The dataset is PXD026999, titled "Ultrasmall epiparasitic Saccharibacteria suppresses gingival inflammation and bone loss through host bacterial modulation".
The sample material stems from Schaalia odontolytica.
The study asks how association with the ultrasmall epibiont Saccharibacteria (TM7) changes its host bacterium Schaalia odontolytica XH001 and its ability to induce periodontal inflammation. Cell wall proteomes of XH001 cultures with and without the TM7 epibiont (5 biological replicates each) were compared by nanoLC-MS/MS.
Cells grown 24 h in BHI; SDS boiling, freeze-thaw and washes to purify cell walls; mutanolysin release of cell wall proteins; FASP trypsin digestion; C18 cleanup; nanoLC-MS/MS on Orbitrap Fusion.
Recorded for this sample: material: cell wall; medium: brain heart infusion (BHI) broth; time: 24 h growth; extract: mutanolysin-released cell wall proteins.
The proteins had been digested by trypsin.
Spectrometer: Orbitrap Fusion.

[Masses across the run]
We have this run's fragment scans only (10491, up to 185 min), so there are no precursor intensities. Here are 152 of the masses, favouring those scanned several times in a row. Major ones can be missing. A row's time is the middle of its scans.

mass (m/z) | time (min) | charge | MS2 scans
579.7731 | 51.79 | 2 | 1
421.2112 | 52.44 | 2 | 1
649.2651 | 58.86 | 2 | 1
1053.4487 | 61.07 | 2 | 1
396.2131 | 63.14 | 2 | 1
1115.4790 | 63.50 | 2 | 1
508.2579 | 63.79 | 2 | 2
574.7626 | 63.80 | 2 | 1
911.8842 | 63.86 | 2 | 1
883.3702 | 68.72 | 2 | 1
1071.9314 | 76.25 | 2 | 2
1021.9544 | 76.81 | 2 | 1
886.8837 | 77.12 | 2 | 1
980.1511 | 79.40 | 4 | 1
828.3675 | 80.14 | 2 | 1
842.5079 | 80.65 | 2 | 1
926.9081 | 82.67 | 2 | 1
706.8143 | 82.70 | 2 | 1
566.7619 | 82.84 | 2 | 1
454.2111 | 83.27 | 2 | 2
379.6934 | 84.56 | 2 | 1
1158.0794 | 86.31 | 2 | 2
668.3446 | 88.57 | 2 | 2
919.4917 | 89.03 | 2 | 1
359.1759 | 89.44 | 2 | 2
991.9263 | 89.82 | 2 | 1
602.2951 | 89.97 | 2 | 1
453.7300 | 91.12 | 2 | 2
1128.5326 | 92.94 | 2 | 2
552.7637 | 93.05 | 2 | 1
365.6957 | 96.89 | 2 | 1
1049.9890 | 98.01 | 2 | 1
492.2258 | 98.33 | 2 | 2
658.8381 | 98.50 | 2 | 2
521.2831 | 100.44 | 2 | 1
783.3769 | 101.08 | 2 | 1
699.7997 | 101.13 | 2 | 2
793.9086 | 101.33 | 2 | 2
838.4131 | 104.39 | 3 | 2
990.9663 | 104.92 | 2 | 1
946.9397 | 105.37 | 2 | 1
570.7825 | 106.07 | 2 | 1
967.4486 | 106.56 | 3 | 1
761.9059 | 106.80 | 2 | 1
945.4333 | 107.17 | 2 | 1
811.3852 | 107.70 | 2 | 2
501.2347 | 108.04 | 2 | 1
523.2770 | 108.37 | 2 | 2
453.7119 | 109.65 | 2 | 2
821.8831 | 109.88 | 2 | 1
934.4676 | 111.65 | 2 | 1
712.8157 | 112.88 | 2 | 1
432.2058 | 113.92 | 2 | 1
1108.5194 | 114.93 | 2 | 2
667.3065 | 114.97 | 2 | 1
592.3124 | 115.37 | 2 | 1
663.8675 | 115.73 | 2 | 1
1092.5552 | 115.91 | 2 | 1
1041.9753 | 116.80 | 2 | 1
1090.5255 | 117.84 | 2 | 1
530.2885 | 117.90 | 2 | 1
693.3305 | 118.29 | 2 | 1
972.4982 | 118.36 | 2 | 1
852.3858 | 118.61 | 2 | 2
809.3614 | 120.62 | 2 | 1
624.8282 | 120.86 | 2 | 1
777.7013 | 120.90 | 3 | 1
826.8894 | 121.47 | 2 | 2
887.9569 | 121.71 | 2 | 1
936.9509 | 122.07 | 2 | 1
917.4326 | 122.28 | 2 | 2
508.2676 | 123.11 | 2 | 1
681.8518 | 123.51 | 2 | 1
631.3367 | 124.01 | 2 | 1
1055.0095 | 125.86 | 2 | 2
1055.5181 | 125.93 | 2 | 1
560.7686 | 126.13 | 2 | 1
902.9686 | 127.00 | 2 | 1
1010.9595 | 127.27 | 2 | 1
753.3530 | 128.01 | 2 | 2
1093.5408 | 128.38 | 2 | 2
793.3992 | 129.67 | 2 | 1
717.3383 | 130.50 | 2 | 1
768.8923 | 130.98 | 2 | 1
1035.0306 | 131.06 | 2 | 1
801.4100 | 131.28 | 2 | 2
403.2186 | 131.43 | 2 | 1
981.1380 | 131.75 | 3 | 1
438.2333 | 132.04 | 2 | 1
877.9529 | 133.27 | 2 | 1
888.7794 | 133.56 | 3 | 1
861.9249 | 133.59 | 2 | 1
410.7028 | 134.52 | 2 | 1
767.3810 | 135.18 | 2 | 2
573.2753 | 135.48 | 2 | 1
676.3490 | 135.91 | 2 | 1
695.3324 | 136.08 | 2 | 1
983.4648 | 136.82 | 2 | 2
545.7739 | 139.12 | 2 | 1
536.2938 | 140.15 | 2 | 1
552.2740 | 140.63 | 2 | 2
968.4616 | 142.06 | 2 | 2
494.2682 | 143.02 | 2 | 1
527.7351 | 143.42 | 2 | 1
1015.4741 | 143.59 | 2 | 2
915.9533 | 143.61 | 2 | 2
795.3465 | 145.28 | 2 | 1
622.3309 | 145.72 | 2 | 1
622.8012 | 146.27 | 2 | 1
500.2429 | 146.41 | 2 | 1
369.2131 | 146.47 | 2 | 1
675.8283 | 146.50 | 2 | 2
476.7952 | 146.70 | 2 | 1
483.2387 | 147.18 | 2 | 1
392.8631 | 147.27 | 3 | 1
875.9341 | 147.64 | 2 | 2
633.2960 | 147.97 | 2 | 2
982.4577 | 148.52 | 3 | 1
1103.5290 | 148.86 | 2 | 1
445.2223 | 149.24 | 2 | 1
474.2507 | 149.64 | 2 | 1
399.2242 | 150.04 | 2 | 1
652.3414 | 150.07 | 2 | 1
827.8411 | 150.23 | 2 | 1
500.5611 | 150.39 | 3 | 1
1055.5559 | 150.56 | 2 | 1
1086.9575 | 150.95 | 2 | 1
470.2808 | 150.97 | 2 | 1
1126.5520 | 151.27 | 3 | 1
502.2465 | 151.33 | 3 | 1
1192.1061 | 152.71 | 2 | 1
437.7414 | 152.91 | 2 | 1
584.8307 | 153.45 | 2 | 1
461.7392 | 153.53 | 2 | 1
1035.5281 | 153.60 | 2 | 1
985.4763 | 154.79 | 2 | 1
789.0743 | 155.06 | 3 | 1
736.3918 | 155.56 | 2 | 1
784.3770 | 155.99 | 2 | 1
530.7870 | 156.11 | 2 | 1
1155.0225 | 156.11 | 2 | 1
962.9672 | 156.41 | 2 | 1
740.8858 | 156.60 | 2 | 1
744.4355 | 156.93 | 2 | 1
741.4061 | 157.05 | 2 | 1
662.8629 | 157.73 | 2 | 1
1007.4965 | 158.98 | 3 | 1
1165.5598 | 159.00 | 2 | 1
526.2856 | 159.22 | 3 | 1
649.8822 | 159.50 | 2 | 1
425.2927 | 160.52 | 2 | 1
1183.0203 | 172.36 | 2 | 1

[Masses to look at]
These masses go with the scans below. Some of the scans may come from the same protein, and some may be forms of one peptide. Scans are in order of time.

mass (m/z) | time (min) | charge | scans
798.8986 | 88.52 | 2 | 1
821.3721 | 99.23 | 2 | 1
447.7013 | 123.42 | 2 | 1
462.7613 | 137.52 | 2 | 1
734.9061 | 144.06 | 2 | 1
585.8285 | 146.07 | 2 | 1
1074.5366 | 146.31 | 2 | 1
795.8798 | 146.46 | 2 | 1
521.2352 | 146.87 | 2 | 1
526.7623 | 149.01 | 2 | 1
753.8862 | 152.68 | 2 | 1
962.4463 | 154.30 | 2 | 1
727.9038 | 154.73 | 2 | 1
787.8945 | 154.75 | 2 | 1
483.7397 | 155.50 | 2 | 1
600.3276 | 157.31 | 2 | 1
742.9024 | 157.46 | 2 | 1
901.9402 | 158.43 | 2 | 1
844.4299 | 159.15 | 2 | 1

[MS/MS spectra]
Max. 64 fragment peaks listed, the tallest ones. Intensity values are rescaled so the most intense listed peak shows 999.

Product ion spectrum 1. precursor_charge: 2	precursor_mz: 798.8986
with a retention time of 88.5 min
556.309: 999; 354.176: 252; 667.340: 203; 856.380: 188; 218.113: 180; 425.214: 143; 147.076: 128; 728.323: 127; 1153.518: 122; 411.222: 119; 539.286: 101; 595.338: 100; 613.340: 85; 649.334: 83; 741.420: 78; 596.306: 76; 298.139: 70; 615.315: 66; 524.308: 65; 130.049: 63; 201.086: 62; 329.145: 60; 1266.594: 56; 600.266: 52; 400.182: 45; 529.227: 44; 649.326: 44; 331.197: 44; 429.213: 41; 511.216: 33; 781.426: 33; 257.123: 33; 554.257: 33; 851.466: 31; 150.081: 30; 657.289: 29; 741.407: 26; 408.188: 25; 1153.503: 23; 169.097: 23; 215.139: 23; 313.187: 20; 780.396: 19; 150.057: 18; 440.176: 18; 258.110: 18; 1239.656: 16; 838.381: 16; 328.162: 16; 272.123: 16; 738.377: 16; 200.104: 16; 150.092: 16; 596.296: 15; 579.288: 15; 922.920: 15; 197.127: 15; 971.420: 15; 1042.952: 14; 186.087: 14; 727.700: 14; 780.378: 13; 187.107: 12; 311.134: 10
Ions assigned: y5-NH3+ = 556.309; internal-GAQP = 354.176; b10+ = 856.380; y2+ = 218.113; y1+ = 147.076; b9+ = 728.323; b13+ = 1153.518; internal-PAEI = 411.222; y7+ = 741.420; internal-PAE = 298.139; internal-PAEII = 524.308; y1-NH3+ = 130.049; y2-NH3+ = 201.086; b4+ = 329.145; b14+ = 1266.594; b7+ = 600.266; b5+ = 400.182; b6+ = 529.227; y3+ = 331.197; b6-H2O+ = 511.216; internal-GAQ = 257.123; y8-H2O+ = 851.466; b8+ = 657.289; internal-PA = 169.097; y3-H2O+ = 313.187; b3+ = 258.110; b10-H2O+ = 838.381; internal-AGAQ = 328.162; internal-AEA = 272.123; y2-H2O+ = 200.104; b4-H2O+ = 311.134
Suggested sequence: GAEAAEAGAQPAEIIAQ
Estimated confidence: 99%
Lower-ranked matches: none in contention
Protein: Pantothenate synthetase (panC, A0A0V8RYE7)

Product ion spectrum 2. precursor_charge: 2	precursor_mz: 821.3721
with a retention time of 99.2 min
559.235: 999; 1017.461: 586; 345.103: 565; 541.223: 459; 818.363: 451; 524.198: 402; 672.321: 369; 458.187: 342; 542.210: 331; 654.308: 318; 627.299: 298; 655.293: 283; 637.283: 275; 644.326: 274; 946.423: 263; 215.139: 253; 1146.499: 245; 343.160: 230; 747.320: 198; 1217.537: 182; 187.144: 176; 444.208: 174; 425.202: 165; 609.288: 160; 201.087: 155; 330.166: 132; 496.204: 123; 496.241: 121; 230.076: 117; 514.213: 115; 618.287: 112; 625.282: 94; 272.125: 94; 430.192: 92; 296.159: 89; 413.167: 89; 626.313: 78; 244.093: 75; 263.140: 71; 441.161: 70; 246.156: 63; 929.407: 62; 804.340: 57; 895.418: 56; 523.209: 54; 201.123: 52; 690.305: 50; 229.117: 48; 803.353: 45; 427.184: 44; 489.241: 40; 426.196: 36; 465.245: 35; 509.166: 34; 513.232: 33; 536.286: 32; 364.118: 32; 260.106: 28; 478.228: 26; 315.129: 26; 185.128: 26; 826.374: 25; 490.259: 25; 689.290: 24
Ions assigned: y9+ = 1017.461; y7+ = 818.363; internal-QAEE = 458.187; y8+ = 946.423; y10+ = 1146.499; y6+ = 747.320; y11+ = 1217.537; b4+ = 425.202; b5+ = 496.241; y5+ = 618.287; b6+ = 625.282; internal-AEA = 272.125; b3+ = 296.159; y2+ = 246.156; b9+ = 895.418; y4+ = 489.241; b5-H2O+ = 478.228; internal-QDA = 315.129
Suggested sequence: (pyro)-QIAEAEAQAEEQDAR
Estimated confidence: 99%
Lower-ranked matches: none in contention
Protein: Chaperone protein ClpB (clpB, A0A2I1I1Y1)

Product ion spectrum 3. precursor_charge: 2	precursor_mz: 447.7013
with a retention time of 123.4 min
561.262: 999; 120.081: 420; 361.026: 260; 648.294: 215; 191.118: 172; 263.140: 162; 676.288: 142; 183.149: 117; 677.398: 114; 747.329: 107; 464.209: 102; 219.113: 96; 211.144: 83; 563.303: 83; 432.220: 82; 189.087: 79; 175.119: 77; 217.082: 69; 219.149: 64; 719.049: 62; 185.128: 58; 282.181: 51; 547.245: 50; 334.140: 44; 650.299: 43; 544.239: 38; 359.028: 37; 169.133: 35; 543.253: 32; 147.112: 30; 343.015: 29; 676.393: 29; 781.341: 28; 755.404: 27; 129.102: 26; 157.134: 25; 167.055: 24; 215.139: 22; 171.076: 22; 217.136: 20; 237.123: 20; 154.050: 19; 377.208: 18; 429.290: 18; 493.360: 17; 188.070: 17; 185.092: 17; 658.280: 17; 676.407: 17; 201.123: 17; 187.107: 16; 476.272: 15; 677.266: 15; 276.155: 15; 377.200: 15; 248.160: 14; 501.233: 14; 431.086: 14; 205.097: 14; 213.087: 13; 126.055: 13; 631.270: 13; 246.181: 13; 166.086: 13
Ions assigned: y5+ = 561.262; imm F = 120.081; a2+ = 191.118; y6+ = 676.288; y7+ = 747.329; y4+ = 464.209; b2+ = 219.113; y1+ = 175.119; b3+ = 334.140; y5-NH3+ = 544.239; y5-H2O+ = 543.253; internal-PS = 185.092; y6-H2O+ = 658.280; internal-DP = 213.087
Suggested sequence: FADPSSDR
Estimated confidence: 99%
Lower-ranked matches: none in contention
Protein: Glutamine ABC transporter ATP-binding protein (APY09_03270, A0A0V8RZ97)

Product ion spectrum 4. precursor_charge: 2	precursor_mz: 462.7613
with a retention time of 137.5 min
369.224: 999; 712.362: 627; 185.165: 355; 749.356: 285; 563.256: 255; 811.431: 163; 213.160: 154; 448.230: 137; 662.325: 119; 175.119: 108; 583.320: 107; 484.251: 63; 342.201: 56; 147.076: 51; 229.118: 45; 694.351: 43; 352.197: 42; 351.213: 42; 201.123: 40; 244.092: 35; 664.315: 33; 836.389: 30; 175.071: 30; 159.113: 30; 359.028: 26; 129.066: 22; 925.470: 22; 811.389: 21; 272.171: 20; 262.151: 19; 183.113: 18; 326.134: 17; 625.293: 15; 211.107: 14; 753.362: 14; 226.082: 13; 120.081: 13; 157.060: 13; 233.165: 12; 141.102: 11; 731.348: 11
Ions assigned: y3+ = 369.224; y6+ = 712.362; a2+ = 185.165; y7+ = 811.431; b2+ = 213.160; y1+ = 175.119; y5+ = 583.320; y4+ = 484.251; b3+ = 342.201; internal-VE = 229.118; y6-H2O+ = 694.351; y3-NH3+ = 352.197; y3-H2O+ = 351.213; internal-VE-CO = 201.123; y2+ = 272.171; internal-VE-H2O = 211.107
Suggested sequence: IVEVDPPR
Estimated confidence: 99%
Lower-ranked matches: none in contention
Protein: Glutamine ABC transporter ATP-binding protein (APY09_03270, A0A0V8RZ97)

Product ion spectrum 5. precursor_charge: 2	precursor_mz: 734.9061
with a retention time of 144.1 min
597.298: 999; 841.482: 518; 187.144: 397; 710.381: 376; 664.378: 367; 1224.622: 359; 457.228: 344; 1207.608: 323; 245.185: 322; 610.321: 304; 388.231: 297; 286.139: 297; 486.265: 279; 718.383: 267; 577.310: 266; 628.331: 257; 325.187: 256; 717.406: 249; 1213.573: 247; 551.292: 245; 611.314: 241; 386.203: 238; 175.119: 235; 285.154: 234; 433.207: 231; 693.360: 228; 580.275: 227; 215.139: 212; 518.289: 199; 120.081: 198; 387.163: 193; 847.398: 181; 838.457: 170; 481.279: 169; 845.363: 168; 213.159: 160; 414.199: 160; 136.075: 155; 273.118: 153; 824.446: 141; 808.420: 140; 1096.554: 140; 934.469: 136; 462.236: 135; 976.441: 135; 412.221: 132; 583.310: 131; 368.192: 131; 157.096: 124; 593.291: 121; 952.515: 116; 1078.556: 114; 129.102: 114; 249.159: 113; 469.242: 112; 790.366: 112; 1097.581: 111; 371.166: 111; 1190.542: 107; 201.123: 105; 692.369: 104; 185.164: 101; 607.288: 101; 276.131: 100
Ions assigned: internal-PINSGQ = 597.298; y8+ = 841.482; a2+ = 187.144; b12+ = 1224.622; b12-NH3+ = 1207.608; y2+ = 245.185; b6-H2O+ = 610.321; b6+ = 628.331; internal-PIN = 325.187; b4+ = 386.203; internal-ING = 285.154; b2+ = 215.139; internal-NSGQ = 387.163; b8+ = 838.457; b5-H2O+ = 481.279; internal-NGLE = 414.199; internal-SGQ = 273.118; y8-NH3+ = 824.446; b11+ = 1096.554; internal-PINS = 412.221; b4-H2O+ = 368.192; b9+ = 952.515; b11-H2O+ = 1078.556; internal-PINSG = 469.242
Suggested sequence: TINGLEPINSGQIL
Estimated confidence: 99%
Lower-ranked matches: none in contention
Protein: Glutamine ABC transporter ATP-binding protein (APY09_03270, A0A0V8RZ97)

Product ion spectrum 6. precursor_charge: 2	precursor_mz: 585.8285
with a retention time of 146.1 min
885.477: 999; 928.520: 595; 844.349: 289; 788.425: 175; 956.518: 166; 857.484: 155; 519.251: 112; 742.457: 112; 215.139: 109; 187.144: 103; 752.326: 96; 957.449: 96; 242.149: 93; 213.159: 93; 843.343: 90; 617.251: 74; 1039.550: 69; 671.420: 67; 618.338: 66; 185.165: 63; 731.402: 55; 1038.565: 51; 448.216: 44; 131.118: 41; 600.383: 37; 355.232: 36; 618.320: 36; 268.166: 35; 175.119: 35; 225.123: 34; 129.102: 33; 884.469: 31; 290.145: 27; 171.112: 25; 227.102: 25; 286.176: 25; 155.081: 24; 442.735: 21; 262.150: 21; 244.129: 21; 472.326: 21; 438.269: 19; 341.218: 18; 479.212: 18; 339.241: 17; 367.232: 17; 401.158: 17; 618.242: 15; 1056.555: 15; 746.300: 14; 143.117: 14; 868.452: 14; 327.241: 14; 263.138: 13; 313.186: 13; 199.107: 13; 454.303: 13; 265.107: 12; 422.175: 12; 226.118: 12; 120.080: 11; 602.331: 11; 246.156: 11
Ions assigned: y9+ = 885.477; y8+ = 788.425; y10+ = 956.518; y5+ = 519.251; b2+ = 215.139; a2+ = 187.144; internal-LV = 213.159; internal-LV-CO = 185.165; y7+ = 731.402; y4+ = 448.216; y6+ = 618.320; b3-H2O+ = 268.166; y1+ = 175.119; internal-GL = 171.112; b3+ = 286.176; internal-PG = 155.081; y2+ = 262.150; internal-PGLVA = 438.269; internal-GLVA = 341.218; internal-PGLV = 367.232; internal-GL-CO = 143.117; y9-NH3+ = 868.452; internal-APG = 226.118
Suggested sequence: TLAPGLVAGESR
Estimated confidence: 99%
Lower-ranked matches: none in contention
Protein: Glutamine ABC transporter ATP-binding protein (APY09_03270, A0A0V8RZ97)

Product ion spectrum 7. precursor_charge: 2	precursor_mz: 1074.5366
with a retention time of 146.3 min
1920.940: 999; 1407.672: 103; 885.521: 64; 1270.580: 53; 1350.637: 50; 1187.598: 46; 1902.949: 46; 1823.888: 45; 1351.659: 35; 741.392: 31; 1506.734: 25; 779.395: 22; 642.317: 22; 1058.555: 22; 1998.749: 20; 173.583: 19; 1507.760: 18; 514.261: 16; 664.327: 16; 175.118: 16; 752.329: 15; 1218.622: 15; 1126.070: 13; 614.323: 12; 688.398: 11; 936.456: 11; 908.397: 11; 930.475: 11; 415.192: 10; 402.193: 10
Ions assigned: y18+ = 1920.940; y13+ = 1407.672; y11+ = 1187.598; y18-H2O+ = 1902.949; y17+ = 1823.888; b8+ = 741.392; y14+ = 1506.734; b7+ = 642.317; y10+ = 1058.555; internal-PPGYV = 514.261; y1+ = 175.118; y6+ = 688.398
Suggested sequence: VGAPPGYVGYEQGGQLTEAVR
Estimated confidence: 90%
Lower-ranked matches: none in contention
Protein: Chaperone protein ClpB (clpB, A0A2I1I1Y1)

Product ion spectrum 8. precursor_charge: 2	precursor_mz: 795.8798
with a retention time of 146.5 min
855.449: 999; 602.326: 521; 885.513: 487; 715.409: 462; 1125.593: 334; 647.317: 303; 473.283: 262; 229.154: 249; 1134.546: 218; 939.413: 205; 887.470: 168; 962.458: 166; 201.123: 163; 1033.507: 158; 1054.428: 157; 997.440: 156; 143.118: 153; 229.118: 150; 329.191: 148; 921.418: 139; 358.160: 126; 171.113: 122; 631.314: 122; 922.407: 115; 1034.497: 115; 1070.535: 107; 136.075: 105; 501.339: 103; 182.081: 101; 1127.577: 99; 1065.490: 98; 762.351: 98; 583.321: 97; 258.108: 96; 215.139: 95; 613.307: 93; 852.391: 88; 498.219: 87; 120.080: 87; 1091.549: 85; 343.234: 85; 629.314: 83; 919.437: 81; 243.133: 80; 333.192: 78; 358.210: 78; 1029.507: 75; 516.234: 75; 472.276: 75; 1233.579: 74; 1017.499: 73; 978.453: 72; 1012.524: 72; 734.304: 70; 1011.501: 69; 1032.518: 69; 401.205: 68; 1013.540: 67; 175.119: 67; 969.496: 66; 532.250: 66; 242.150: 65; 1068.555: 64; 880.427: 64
Ions assigned: y5+ = 647.317; y10+ = 1134.546; y8+ = 962.458; a2+ = 201.123; b2+ = 229.118; b3+ = 358.160; y6+ = 762.351; y5-CH4SO+ = 583.321; b6+ = 629.314; y1+ = 175.119; y9-CH4SO+ = 969.496; y4-H2O+ = 532.250
Suggested sequence: LDEVTASLDPEM(ox)VR
Estimated confidence: 90%
Lower-ranked matches: none in contention
Protein: Glutamine ABC transporter ATP-binding protein (APY09_03270, A0A0V8RZ97)

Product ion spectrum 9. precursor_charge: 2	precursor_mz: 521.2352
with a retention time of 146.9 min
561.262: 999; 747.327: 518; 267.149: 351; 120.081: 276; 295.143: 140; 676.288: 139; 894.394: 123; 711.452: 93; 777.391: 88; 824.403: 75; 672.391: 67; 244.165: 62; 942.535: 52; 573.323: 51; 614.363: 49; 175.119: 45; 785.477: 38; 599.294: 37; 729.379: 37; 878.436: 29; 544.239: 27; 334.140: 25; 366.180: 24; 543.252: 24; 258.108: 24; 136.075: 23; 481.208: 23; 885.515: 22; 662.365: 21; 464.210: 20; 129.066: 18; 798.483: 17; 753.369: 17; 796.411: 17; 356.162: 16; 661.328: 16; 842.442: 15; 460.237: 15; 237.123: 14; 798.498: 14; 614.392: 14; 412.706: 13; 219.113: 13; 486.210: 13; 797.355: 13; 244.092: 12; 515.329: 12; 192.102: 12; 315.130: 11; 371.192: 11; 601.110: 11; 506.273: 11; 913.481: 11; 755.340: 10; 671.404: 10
Relative to scan 3, the neutral mass is about 147.07 Da heavier. Shared peaks include scan 3's y1+, y4+, y5+, y6+ and y7+. Moved by the same mass: that scan's b2+ to 366.180 (b3+ here), b3+ to 481.208 (b4+ here).
Ions assigned: y5+ = 561.262; y7+ = 747.327; a2+ = 267.149; imm F = 120.081; b2+ = 295.143; y6+ = 676.288; y8+ = 894.394; y1+ = 175.119; y5-NH3+ = 544.239; internal-FAD = 334.140; b3+ = 366.180; y5-H2O+ = 543.252; b4+ = 481.208; y4+ = 464.210; internal-FA = 219.113
Suggested sequence: FFADPSSDR
Estimated confidence: 99%
Lower-ranked matches: none in contention
Protein: Glutamine ABC transporter ATP-binding protein (APY09_03270, A0A0V8RZ97)

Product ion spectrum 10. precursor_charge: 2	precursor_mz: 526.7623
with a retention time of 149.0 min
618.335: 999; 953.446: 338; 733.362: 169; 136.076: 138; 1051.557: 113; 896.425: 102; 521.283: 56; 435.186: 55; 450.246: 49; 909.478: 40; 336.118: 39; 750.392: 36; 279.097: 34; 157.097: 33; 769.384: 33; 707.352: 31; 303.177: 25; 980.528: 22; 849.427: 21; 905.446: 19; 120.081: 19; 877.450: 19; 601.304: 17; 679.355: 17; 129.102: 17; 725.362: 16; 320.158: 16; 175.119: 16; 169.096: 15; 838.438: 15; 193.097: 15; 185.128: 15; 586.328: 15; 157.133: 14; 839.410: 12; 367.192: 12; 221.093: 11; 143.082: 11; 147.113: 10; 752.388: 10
Ions assigned: y6+ = 618.335; y9+ = 953.446; y7+ = 733.362; imm Y = 136.076; y8+ = 896.425; y5+ = 521.283; b4+ = 435.186; y4+ = 450.246; internal-GYD = 336.118; internal-YD = 279.097; b2+ = 157.097; y3+ = 303.177; imm F = 120.081; y6-NH3+ = 601.304; a2+ = 129.102; b3+ = 320.158; y1+ = 175.119; internal-PA = 169.096; internal-GY-CO = 193.097; internal-GY = 221.093
Suggested sequence: VGYDPAFGAR
Estimated confidence: 99%
Lower-ranked matches: none in contention
Protein: Chaperone protein ClpB (clpB, A0A2I1I1Y1)

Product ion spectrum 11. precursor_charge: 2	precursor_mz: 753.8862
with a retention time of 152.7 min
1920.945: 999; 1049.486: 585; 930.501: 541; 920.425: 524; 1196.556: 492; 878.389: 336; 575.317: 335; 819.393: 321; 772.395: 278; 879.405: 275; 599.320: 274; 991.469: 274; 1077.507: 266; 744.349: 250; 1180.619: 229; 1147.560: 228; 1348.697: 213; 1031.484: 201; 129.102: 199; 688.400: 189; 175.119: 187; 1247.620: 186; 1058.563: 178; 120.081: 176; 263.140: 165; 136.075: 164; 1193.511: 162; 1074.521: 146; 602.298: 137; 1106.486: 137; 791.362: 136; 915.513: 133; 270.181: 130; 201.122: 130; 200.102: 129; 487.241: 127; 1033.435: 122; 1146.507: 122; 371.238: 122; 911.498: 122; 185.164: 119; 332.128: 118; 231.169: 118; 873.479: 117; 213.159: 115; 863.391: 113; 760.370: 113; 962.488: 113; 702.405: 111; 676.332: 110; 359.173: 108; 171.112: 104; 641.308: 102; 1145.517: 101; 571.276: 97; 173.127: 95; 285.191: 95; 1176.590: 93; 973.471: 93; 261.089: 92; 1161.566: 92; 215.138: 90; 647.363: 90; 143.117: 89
Compared with scan 7, the neutral mass is about 641.30 Da lighter. Recurring here: that scan's y1+, y6+ and y10+.
Ions assigned: y9+ = 930.501; y5+ = 575.317; a2+ = 129.102; y6+ = 688.400; y1+ = 175.119; y10+ = 1058.563; imm Y = 136.075; y8+ = 873.479; b11-NH3+ = 1145.517
Suggested sequence: VGYEQGGQLTEAVR
Estimated confidence: 90%
Lower-ranked matches: none in contention
Protein: Chaperone protein ClpB (clpB, A0A2I1I1Y1)

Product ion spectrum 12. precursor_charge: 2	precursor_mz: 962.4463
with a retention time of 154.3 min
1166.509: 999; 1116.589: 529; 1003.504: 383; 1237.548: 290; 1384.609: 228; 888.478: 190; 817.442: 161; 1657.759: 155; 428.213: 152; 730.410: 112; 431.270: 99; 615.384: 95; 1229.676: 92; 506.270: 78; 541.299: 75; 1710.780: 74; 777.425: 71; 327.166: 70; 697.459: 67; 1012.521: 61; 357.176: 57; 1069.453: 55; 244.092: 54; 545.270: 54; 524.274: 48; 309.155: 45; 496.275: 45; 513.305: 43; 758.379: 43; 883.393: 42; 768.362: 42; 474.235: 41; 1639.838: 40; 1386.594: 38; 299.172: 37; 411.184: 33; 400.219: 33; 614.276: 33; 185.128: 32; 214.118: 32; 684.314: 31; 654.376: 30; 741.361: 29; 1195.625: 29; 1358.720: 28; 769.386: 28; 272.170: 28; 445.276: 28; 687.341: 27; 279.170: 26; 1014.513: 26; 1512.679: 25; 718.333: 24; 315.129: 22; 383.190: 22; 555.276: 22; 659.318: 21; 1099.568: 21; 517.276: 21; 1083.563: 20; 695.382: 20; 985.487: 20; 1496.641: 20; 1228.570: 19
Ions assigned: y10+ = 1166.509; y11+ = 1237.548; y12+ = 1384.609; y4+ = 506.270; y15+ = 1710.780; internal-PTQ = 327.166; y9+ = 1069.453; internal-PTQFA = 545.270; internal-PTQ-H2O = 309.155; b7+ = 758.379; y7+ = 883.393; y6+ = 768.362; internal-PTQF = 474.235; b2+ = 214.118; b7-NH3+ = 741.361; y2+ = 272.170; b6+ = 687.341; y13+ = 1512.679
Suggested sequence: VNPTQFAPGEDFDAYPR
Estimated confidence: 99%
Lower-ranked matches: none in contention
Protein: Pantothenate synthetase (panC, A0A0V8RYE7)

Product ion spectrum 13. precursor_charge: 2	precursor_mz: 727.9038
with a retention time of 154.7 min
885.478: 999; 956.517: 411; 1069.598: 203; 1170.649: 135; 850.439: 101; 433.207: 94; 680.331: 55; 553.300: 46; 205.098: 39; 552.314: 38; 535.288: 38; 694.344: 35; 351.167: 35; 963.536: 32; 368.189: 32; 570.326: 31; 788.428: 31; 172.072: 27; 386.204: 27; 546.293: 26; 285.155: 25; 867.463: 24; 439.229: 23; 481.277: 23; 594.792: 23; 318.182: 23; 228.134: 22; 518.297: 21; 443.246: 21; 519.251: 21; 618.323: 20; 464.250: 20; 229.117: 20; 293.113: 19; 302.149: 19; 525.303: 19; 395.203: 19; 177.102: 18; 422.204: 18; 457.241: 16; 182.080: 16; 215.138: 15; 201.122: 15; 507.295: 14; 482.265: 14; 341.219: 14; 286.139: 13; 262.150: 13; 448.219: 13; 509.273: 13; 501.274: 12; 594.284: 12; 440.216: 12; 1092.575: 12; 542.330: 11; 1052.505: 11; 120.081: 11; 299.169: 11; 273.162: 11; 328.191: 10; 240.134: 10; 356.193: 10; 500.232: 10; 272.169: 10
Relative to scan 6, the neutral mass is about 284.15 Da heavier. Recurring here: scan 6's y2+, y4+, y5+, y6+, y8+, y9+ and y10+. Moved by the same mass: scan 6's b3+ to 570.326 (b6+ here).
Ions assigned: y9+ = 885.478; y10+ = 956.517; y11+ = 1069.598; y12+ = 1170.649; b6-NH3+ = 553.300; b6-H2O+ = 552.314; b4-H2O+ = 368.189; b6+ = 570.326; y8+ = 788.428; b2+ = 172.072; b4+ = 386.204; b3+ = 285.155; y9-H2O+ = 867.463; b5-H2O+ = 481.277; internal-NL = 228.134; y9++ = 443.246; y5+ = 519.251; y6+ = 618.323; internal-LT = 215.138; b5-NH3+ = 482.265; internal-GLVA = 341.219; y2+ = 262.150; y4+ = 448.219; a6+ = 542.330
Suggested sequence: GNLTLAPGLVAGESR
Estimated confidence: 99%
Lower-ranked matches: none in contention
Protein: Glutamine ABC transporter ATP-binding protein (APY09_03270, A0A0V8RZ97)

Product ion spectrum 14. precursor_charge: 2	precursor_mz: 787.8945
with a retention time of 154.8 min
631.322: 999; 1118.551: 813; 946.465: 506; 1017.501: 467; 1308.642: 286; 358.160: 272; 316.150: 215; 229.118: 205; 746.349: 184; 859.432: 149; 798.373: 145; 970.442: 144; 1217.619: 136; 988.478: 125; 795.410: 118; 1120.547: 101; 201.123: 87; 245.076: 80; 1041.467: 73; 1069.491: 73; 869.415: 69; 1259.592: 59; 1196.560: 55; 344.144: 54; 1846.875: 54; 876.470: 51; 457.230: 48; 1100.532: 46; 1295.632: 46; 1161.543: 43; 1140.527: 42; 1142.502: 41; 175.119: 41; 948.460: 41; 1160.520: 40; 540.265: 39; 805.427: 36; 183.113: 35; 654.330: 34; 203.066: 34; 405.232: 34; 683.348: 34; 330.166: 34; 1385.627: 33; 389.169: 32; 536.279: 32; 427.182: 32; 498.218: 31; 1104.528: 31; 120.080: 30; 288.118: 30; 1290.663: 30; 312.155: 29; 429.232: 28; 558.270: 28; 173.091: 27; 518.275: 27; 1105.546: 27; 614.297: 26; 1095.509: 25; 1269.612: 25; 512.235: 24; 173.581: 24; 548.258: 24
Against scan 8, this peptide measures about 15.97 Da lighter. The peaks in common include scan 8's b2+, b3+ and y1+. Shifted by that mass: scan 8's y10+ to 1118.551.
Ions assigned: y5+ = 631.322; y10+ = 1118.551; y8+ = 946.465; y9+ = 1017.501; b3+ = 358.160; internal-SLD = 316.150; b2+ = 229.118; y6+ = 746.349; y7+ = 859.432; y11+ = 1217.619; a2+ = 201.123; internal-DE = 245.076; internal-DEV = 344.144; b4+ = 457.230; y10-H2O+ = 1100.532; y1+ = 175.119; b5-H2O+ = 540.265; a3+ = 330.166; a4+ = 429.232; b5+ = 558.270; internal-TA = 173.091; y5-NH3+ = 614.297
Suggested sequence: LDEVTASLDPEMVR
Estimated confidence: 99%
Lower-ranked matches: none in contention
Protein: Glutamine ABC transporter ATP-binding protein (APY09_03270, A0A0V8RZ97)

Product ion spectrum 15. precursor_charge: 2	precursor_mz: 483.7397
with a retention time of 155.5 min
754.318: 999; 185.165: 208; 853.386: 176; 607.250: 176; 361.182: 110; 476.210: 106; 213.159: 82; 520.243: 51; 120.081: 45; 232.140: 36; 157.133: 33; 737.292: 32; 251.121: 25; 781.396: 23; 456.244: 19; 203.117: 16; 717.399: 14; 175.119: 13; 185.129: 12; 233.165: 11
Ions assigned: y6+ = 754.318; a2+ = 185.165; y7+ = 853.386; y5+ = 607.250; y3+ = 361.182; y4+ = 476.210; b2+ = 213.159; imm F = 120.081; y2+ = 232.140; y6-NH3+ = 737.292; y1+ = 175.119
Suggested sequence: IVFMDEGR
Estimated confidence: 99%
Lower-ranked matches: none in contention
Protein: Glutamine ABC transporter ATP-binding protein (APY09_03270, A0A0V8RZ97)

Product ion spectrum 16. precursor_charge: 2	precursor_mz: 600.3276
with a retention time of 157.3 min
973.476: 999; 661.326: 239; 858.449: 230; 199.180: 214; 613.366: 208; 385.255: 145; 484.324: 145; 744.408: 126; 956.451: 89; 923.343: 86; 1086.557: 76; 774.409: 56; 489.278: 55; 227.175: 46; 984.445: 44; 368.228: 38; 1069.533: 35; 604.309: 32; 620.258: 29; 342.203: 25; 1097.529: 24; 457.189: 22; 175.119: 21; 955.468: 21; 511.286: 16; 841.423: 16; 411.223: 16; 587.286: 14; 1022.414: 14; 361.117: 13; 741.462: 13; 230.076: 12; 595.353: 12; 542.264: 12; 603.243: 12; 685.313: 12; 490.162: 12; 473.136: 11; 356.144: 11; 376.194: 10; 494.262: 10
Ions assigned: y8+ = 973.476; y7+ = 858.449; a2+ = 199.180; y5+ = 613.366; y3+ = 385.255; y4+ = 484.324; y6+ = 744.408; y8-NH3+ = 956.451; y9+ = 1086.557; b2+ = 227.175; y3-NH3+ = 368.228; y9-NH3+ = 1069.533; b3+ = 342.203; y1+ = 175.119; y8-H2O+ = 955.468; y7-NH3+ = 841.423; b5+ = 587.286; internal-DNM = 361.117; internal-DN = 230.076; y5-H2O+ = 595.353; internal-DNME = 490.162
Suggested sequence: LIDNMEVPLR
Estimated confidence: 99%
Lower-ranked matches: none in contention
Protein: Pantothenate synthetase (panC, A0A0V8RYE7)

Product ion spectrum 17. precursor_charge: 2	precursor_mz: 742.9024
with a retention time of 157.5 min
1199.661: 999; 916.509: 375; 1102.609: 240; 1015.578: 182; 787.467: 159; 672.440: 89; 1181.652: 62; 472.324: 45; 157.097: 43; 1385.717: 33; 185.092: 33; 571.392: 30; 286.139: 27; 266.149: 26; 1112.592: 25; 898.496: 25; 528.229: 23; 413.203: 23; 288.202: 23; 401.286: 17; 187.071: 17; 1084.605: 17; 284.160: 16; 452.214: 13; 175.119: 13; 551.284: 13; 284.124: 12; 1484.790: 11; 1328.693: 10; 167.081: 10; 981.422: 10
Ions assigned: y11+ = 1199.661; y8+ = 916.509; y10+ = 1102.609; y9+ = 1015.578; y7+ = 787.467; y6+ = 672.440; y11-H2O+ = 1181.652; y4+ = 472.324; b2+ = 157.097; y13+ = 1385.717; internal-PS = 185.092; y5+ = 571.392; b3+ = 286.139; internal-PSV-H2O = 266.149; y8-H2O+ = 898.496; internal-PSVED = 528.229; internal-EPSV = 413.203; y2+ = 288.202; y3+ = 401.286; internal-GE = 187.071; y10-H2O+ = 1084.605; internal-PSV = 284.160; b5-H2O+ = 452.214; y1+ = 175.119; b6-H2O+ = 551.284; internal-GEP = 284.124; precursor+ = 1484.790; y12+ = 1328.693; internal-PS-H2O = 167.081
Suggested sequence: VGEPSVEDTVAILR
Estimated confidence: 99%
Lower-ranked matches: none in contention
Protein: Chaperone protein ClpB (clpB, A0A2I1I1Y1)

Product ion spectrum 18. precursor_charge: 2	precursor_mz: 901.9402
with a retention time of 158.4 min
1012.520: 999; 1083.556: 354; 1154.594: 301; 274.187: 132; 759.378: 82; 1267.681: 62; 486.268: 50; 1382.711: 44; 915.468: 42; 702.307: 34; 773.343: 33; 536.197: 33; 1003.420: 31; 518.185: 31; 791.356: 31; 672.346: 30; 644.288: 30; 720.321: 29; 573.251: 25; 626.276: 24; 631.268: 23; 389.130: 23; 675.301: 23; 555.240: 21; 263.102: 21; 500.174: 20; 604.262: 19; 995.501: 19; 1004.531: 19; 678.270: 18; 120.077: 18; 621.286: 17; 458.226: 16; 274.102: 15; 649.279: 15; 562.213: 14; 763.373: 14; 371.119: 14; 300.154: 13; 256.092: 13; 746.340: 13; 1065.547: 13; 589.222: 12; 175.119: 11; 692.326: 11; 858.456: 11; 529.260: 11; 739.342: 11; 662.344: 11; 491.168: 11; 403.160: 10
Ions assigned: y9+ = 1012.520; y10+ = 1083.556; y11+ = 1154.594; y2+ = 274.187; y6+ = 759.378; y12+ = 1267.681; y4+ = 486.268; y13+ = 1382.711; y8+ = 915.468; b7-H2O+ = 702.307; b8-H2O+ = 773.343; b5+ = 536.197; b5-H2O+ = 518.185; b8+ = 791.356; y5+ = 672.346; b7+ = 720.321; b6-H2O+ = 631.268; internal-DGTD = 389.130; b2+ = 263.102; y9-NH3+ = 995.501; a6+ = 621.286; internal-DGT = 274.102; b6+ = 649.279; internal-DLA = 300.154; internal-DGT-H2O = 256.092; y10-H2O+ = 1065.547; y1+ = 175.119; a7+ = 692.326; b4-H2O+ = 403.160
Suggested sequence: FDGTDLAAPGVSWPDVR
Estimated confidence: 99%
Lower-ranked matches: none in contention
Protein: Glutamine ABC transporter ATP-binding protein (APY09_03270, A0A0V8RZ97)

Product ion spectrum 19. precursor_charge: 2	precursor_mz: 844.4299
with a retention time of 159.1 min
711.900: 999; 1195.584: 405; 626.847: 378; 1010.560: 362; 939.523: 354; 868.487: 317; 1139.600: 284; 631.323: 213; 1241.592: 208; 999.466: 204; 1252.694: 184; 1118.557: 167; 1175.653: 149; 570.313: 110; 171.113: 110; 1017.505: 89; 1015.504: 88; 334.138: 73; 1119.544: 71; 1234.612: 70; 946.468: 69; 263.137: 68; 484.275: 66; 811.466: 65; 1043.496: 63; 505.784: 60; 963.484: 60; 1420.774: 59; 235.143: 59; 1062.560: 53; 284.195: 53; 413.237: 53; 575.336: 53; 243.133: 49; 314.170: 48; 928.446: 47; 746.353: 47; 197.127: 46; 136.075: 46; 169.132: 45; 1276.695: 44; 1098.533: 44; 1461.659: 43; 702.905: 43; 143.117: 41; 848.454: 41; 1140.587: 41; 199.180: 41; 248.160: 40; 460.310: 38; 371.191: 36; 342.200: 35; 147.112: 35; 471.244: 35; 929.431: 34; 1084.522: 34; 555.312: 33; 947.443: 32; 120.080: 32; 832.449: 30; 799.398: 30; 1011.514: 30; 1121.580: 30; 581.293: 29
Compared with scan 14, the neutral mass is about 113.07 Da heavier. Shared peaks include that scan's y5+, y6+, y8+, y9+ and y10+. Moved by the same mass: that scan's b4+ to 570.313 (b5+ here).
Ions assigned: y5+ = 631.323; y10+ = 1118.557; b5+ = 570.313; y9+ = 1017.505; y8+ = 946.468; y8-H2O+ = 928.446; y6+ = 746.353; a2+ = 199.180; b3+ = 342.200; b4+ = 471.244; y8-NH3+ = 929.431
Suggested sequence: LLDEVTASLDPEMVR
Estimated confidence: 80%
Lower-ranked matches: none in contention
Protein: Glutamine ABC transporter ATP-binding protein (APY09_03270, A0A0V8RZ97), if the peptide is right

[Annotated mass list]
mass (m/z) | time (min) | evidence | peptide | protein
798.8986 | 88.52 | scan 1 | GAEAAEAGAQPAEIIAQ | panC
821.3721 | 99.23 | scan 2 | (pyro)-QIAEAEAQAEEQDAR | clpB
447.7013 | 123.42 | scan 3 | FADPSSDR | Glutamine ABC transporter ATP-binding protein (A0A0V8RZ97)
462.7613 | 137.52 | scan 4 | IVEVDPPR | Glutamine ABC transporter ATP-binding protein (A0A0V8RZ97)
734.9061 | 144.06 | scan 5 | TINGLEPINSGQIL | Glutamine ABC transporter ATP-binding protein (A0A0V8RZ97)
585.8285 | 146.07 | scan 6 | TLAPGLVAGESR | Glutamine ABC transporter ATP-binding protein (A0A0V8RZ97)
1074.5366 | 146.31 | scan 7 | VGAPPGYVGYEQGGQLTEAVR | clpB
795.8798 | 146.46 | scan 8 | LDEVTASLDPEM(ox)VR | Glutamine ABC transporter ATP-binding protein (A0A0V8RZ97)
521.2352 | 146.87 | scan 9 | FFADPSSDR | Glutamine ABC transporter ATP-binding protein (A0A0V8RZ97)
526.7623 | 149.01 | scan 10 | VGYDPAFGAR | clpB
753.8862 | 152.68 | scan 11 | VGYEQGGQLTEAVR | clpB
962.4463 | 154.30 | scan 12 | VNPTQFAPGEDFDAYPR | panC
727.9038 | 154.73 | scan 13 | GNLTLAPGLVAGESR | Glutamine ABC transporter ATP-binding protein (A0A0V8RZ97)
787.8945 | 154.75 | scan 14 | LDEVTASLDPEMVR | Glutamine ABC transporter ATP-binding protein (A0A0V8RZ97)
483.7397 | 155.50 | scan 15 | IVFMDEGR | Glutamine ABC transporter ATP-binding protein (A0A0V8RZ97)
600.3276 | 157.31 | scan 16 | LIDNMEVPLR | panC
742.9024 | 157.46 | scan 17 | VGEPSVEDTVAILR | clpB
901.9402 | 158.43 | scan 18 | FDGTDLAAPGVSWPDVR | Glutamine ABC transporter ATP-binding protein (A0A0V8RZ97)
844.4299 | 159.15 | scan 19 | LLDEVTASLDPEMVR (uncertain) | Glutamine ABC transporter ATP-binding protein (A0A0V8RZ97), if the peptide is right

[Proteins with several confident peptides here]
- Scans 1, 12 and 16: 3 peptides of Pantothenate synthetase (panC, A0A0V8RYE7). These scans cover residues 58-74, 210-226 and 291-300 of its 317 residues.
- Scans 2, 7, 10, 11 and 17: 5 peptides of Chaperone protein ClpB (clpB, A0A2I1I1Y1). These scans cover residues 338-351, 516-530, 657-677 and 814-823 of its 870 residues.
- Scans 3, 4, 5, 6, 8, 9, 13, 14, 15 and 18: 9 peptides of Glutamine ABC transporter ATP-binding protein (APY09_03270, A0A0V8RZ97). These scans cover residues 55-85, 105-119, 169-182, 215-230 and 232-240 of its 255 residues. Scan 19 may belong here too.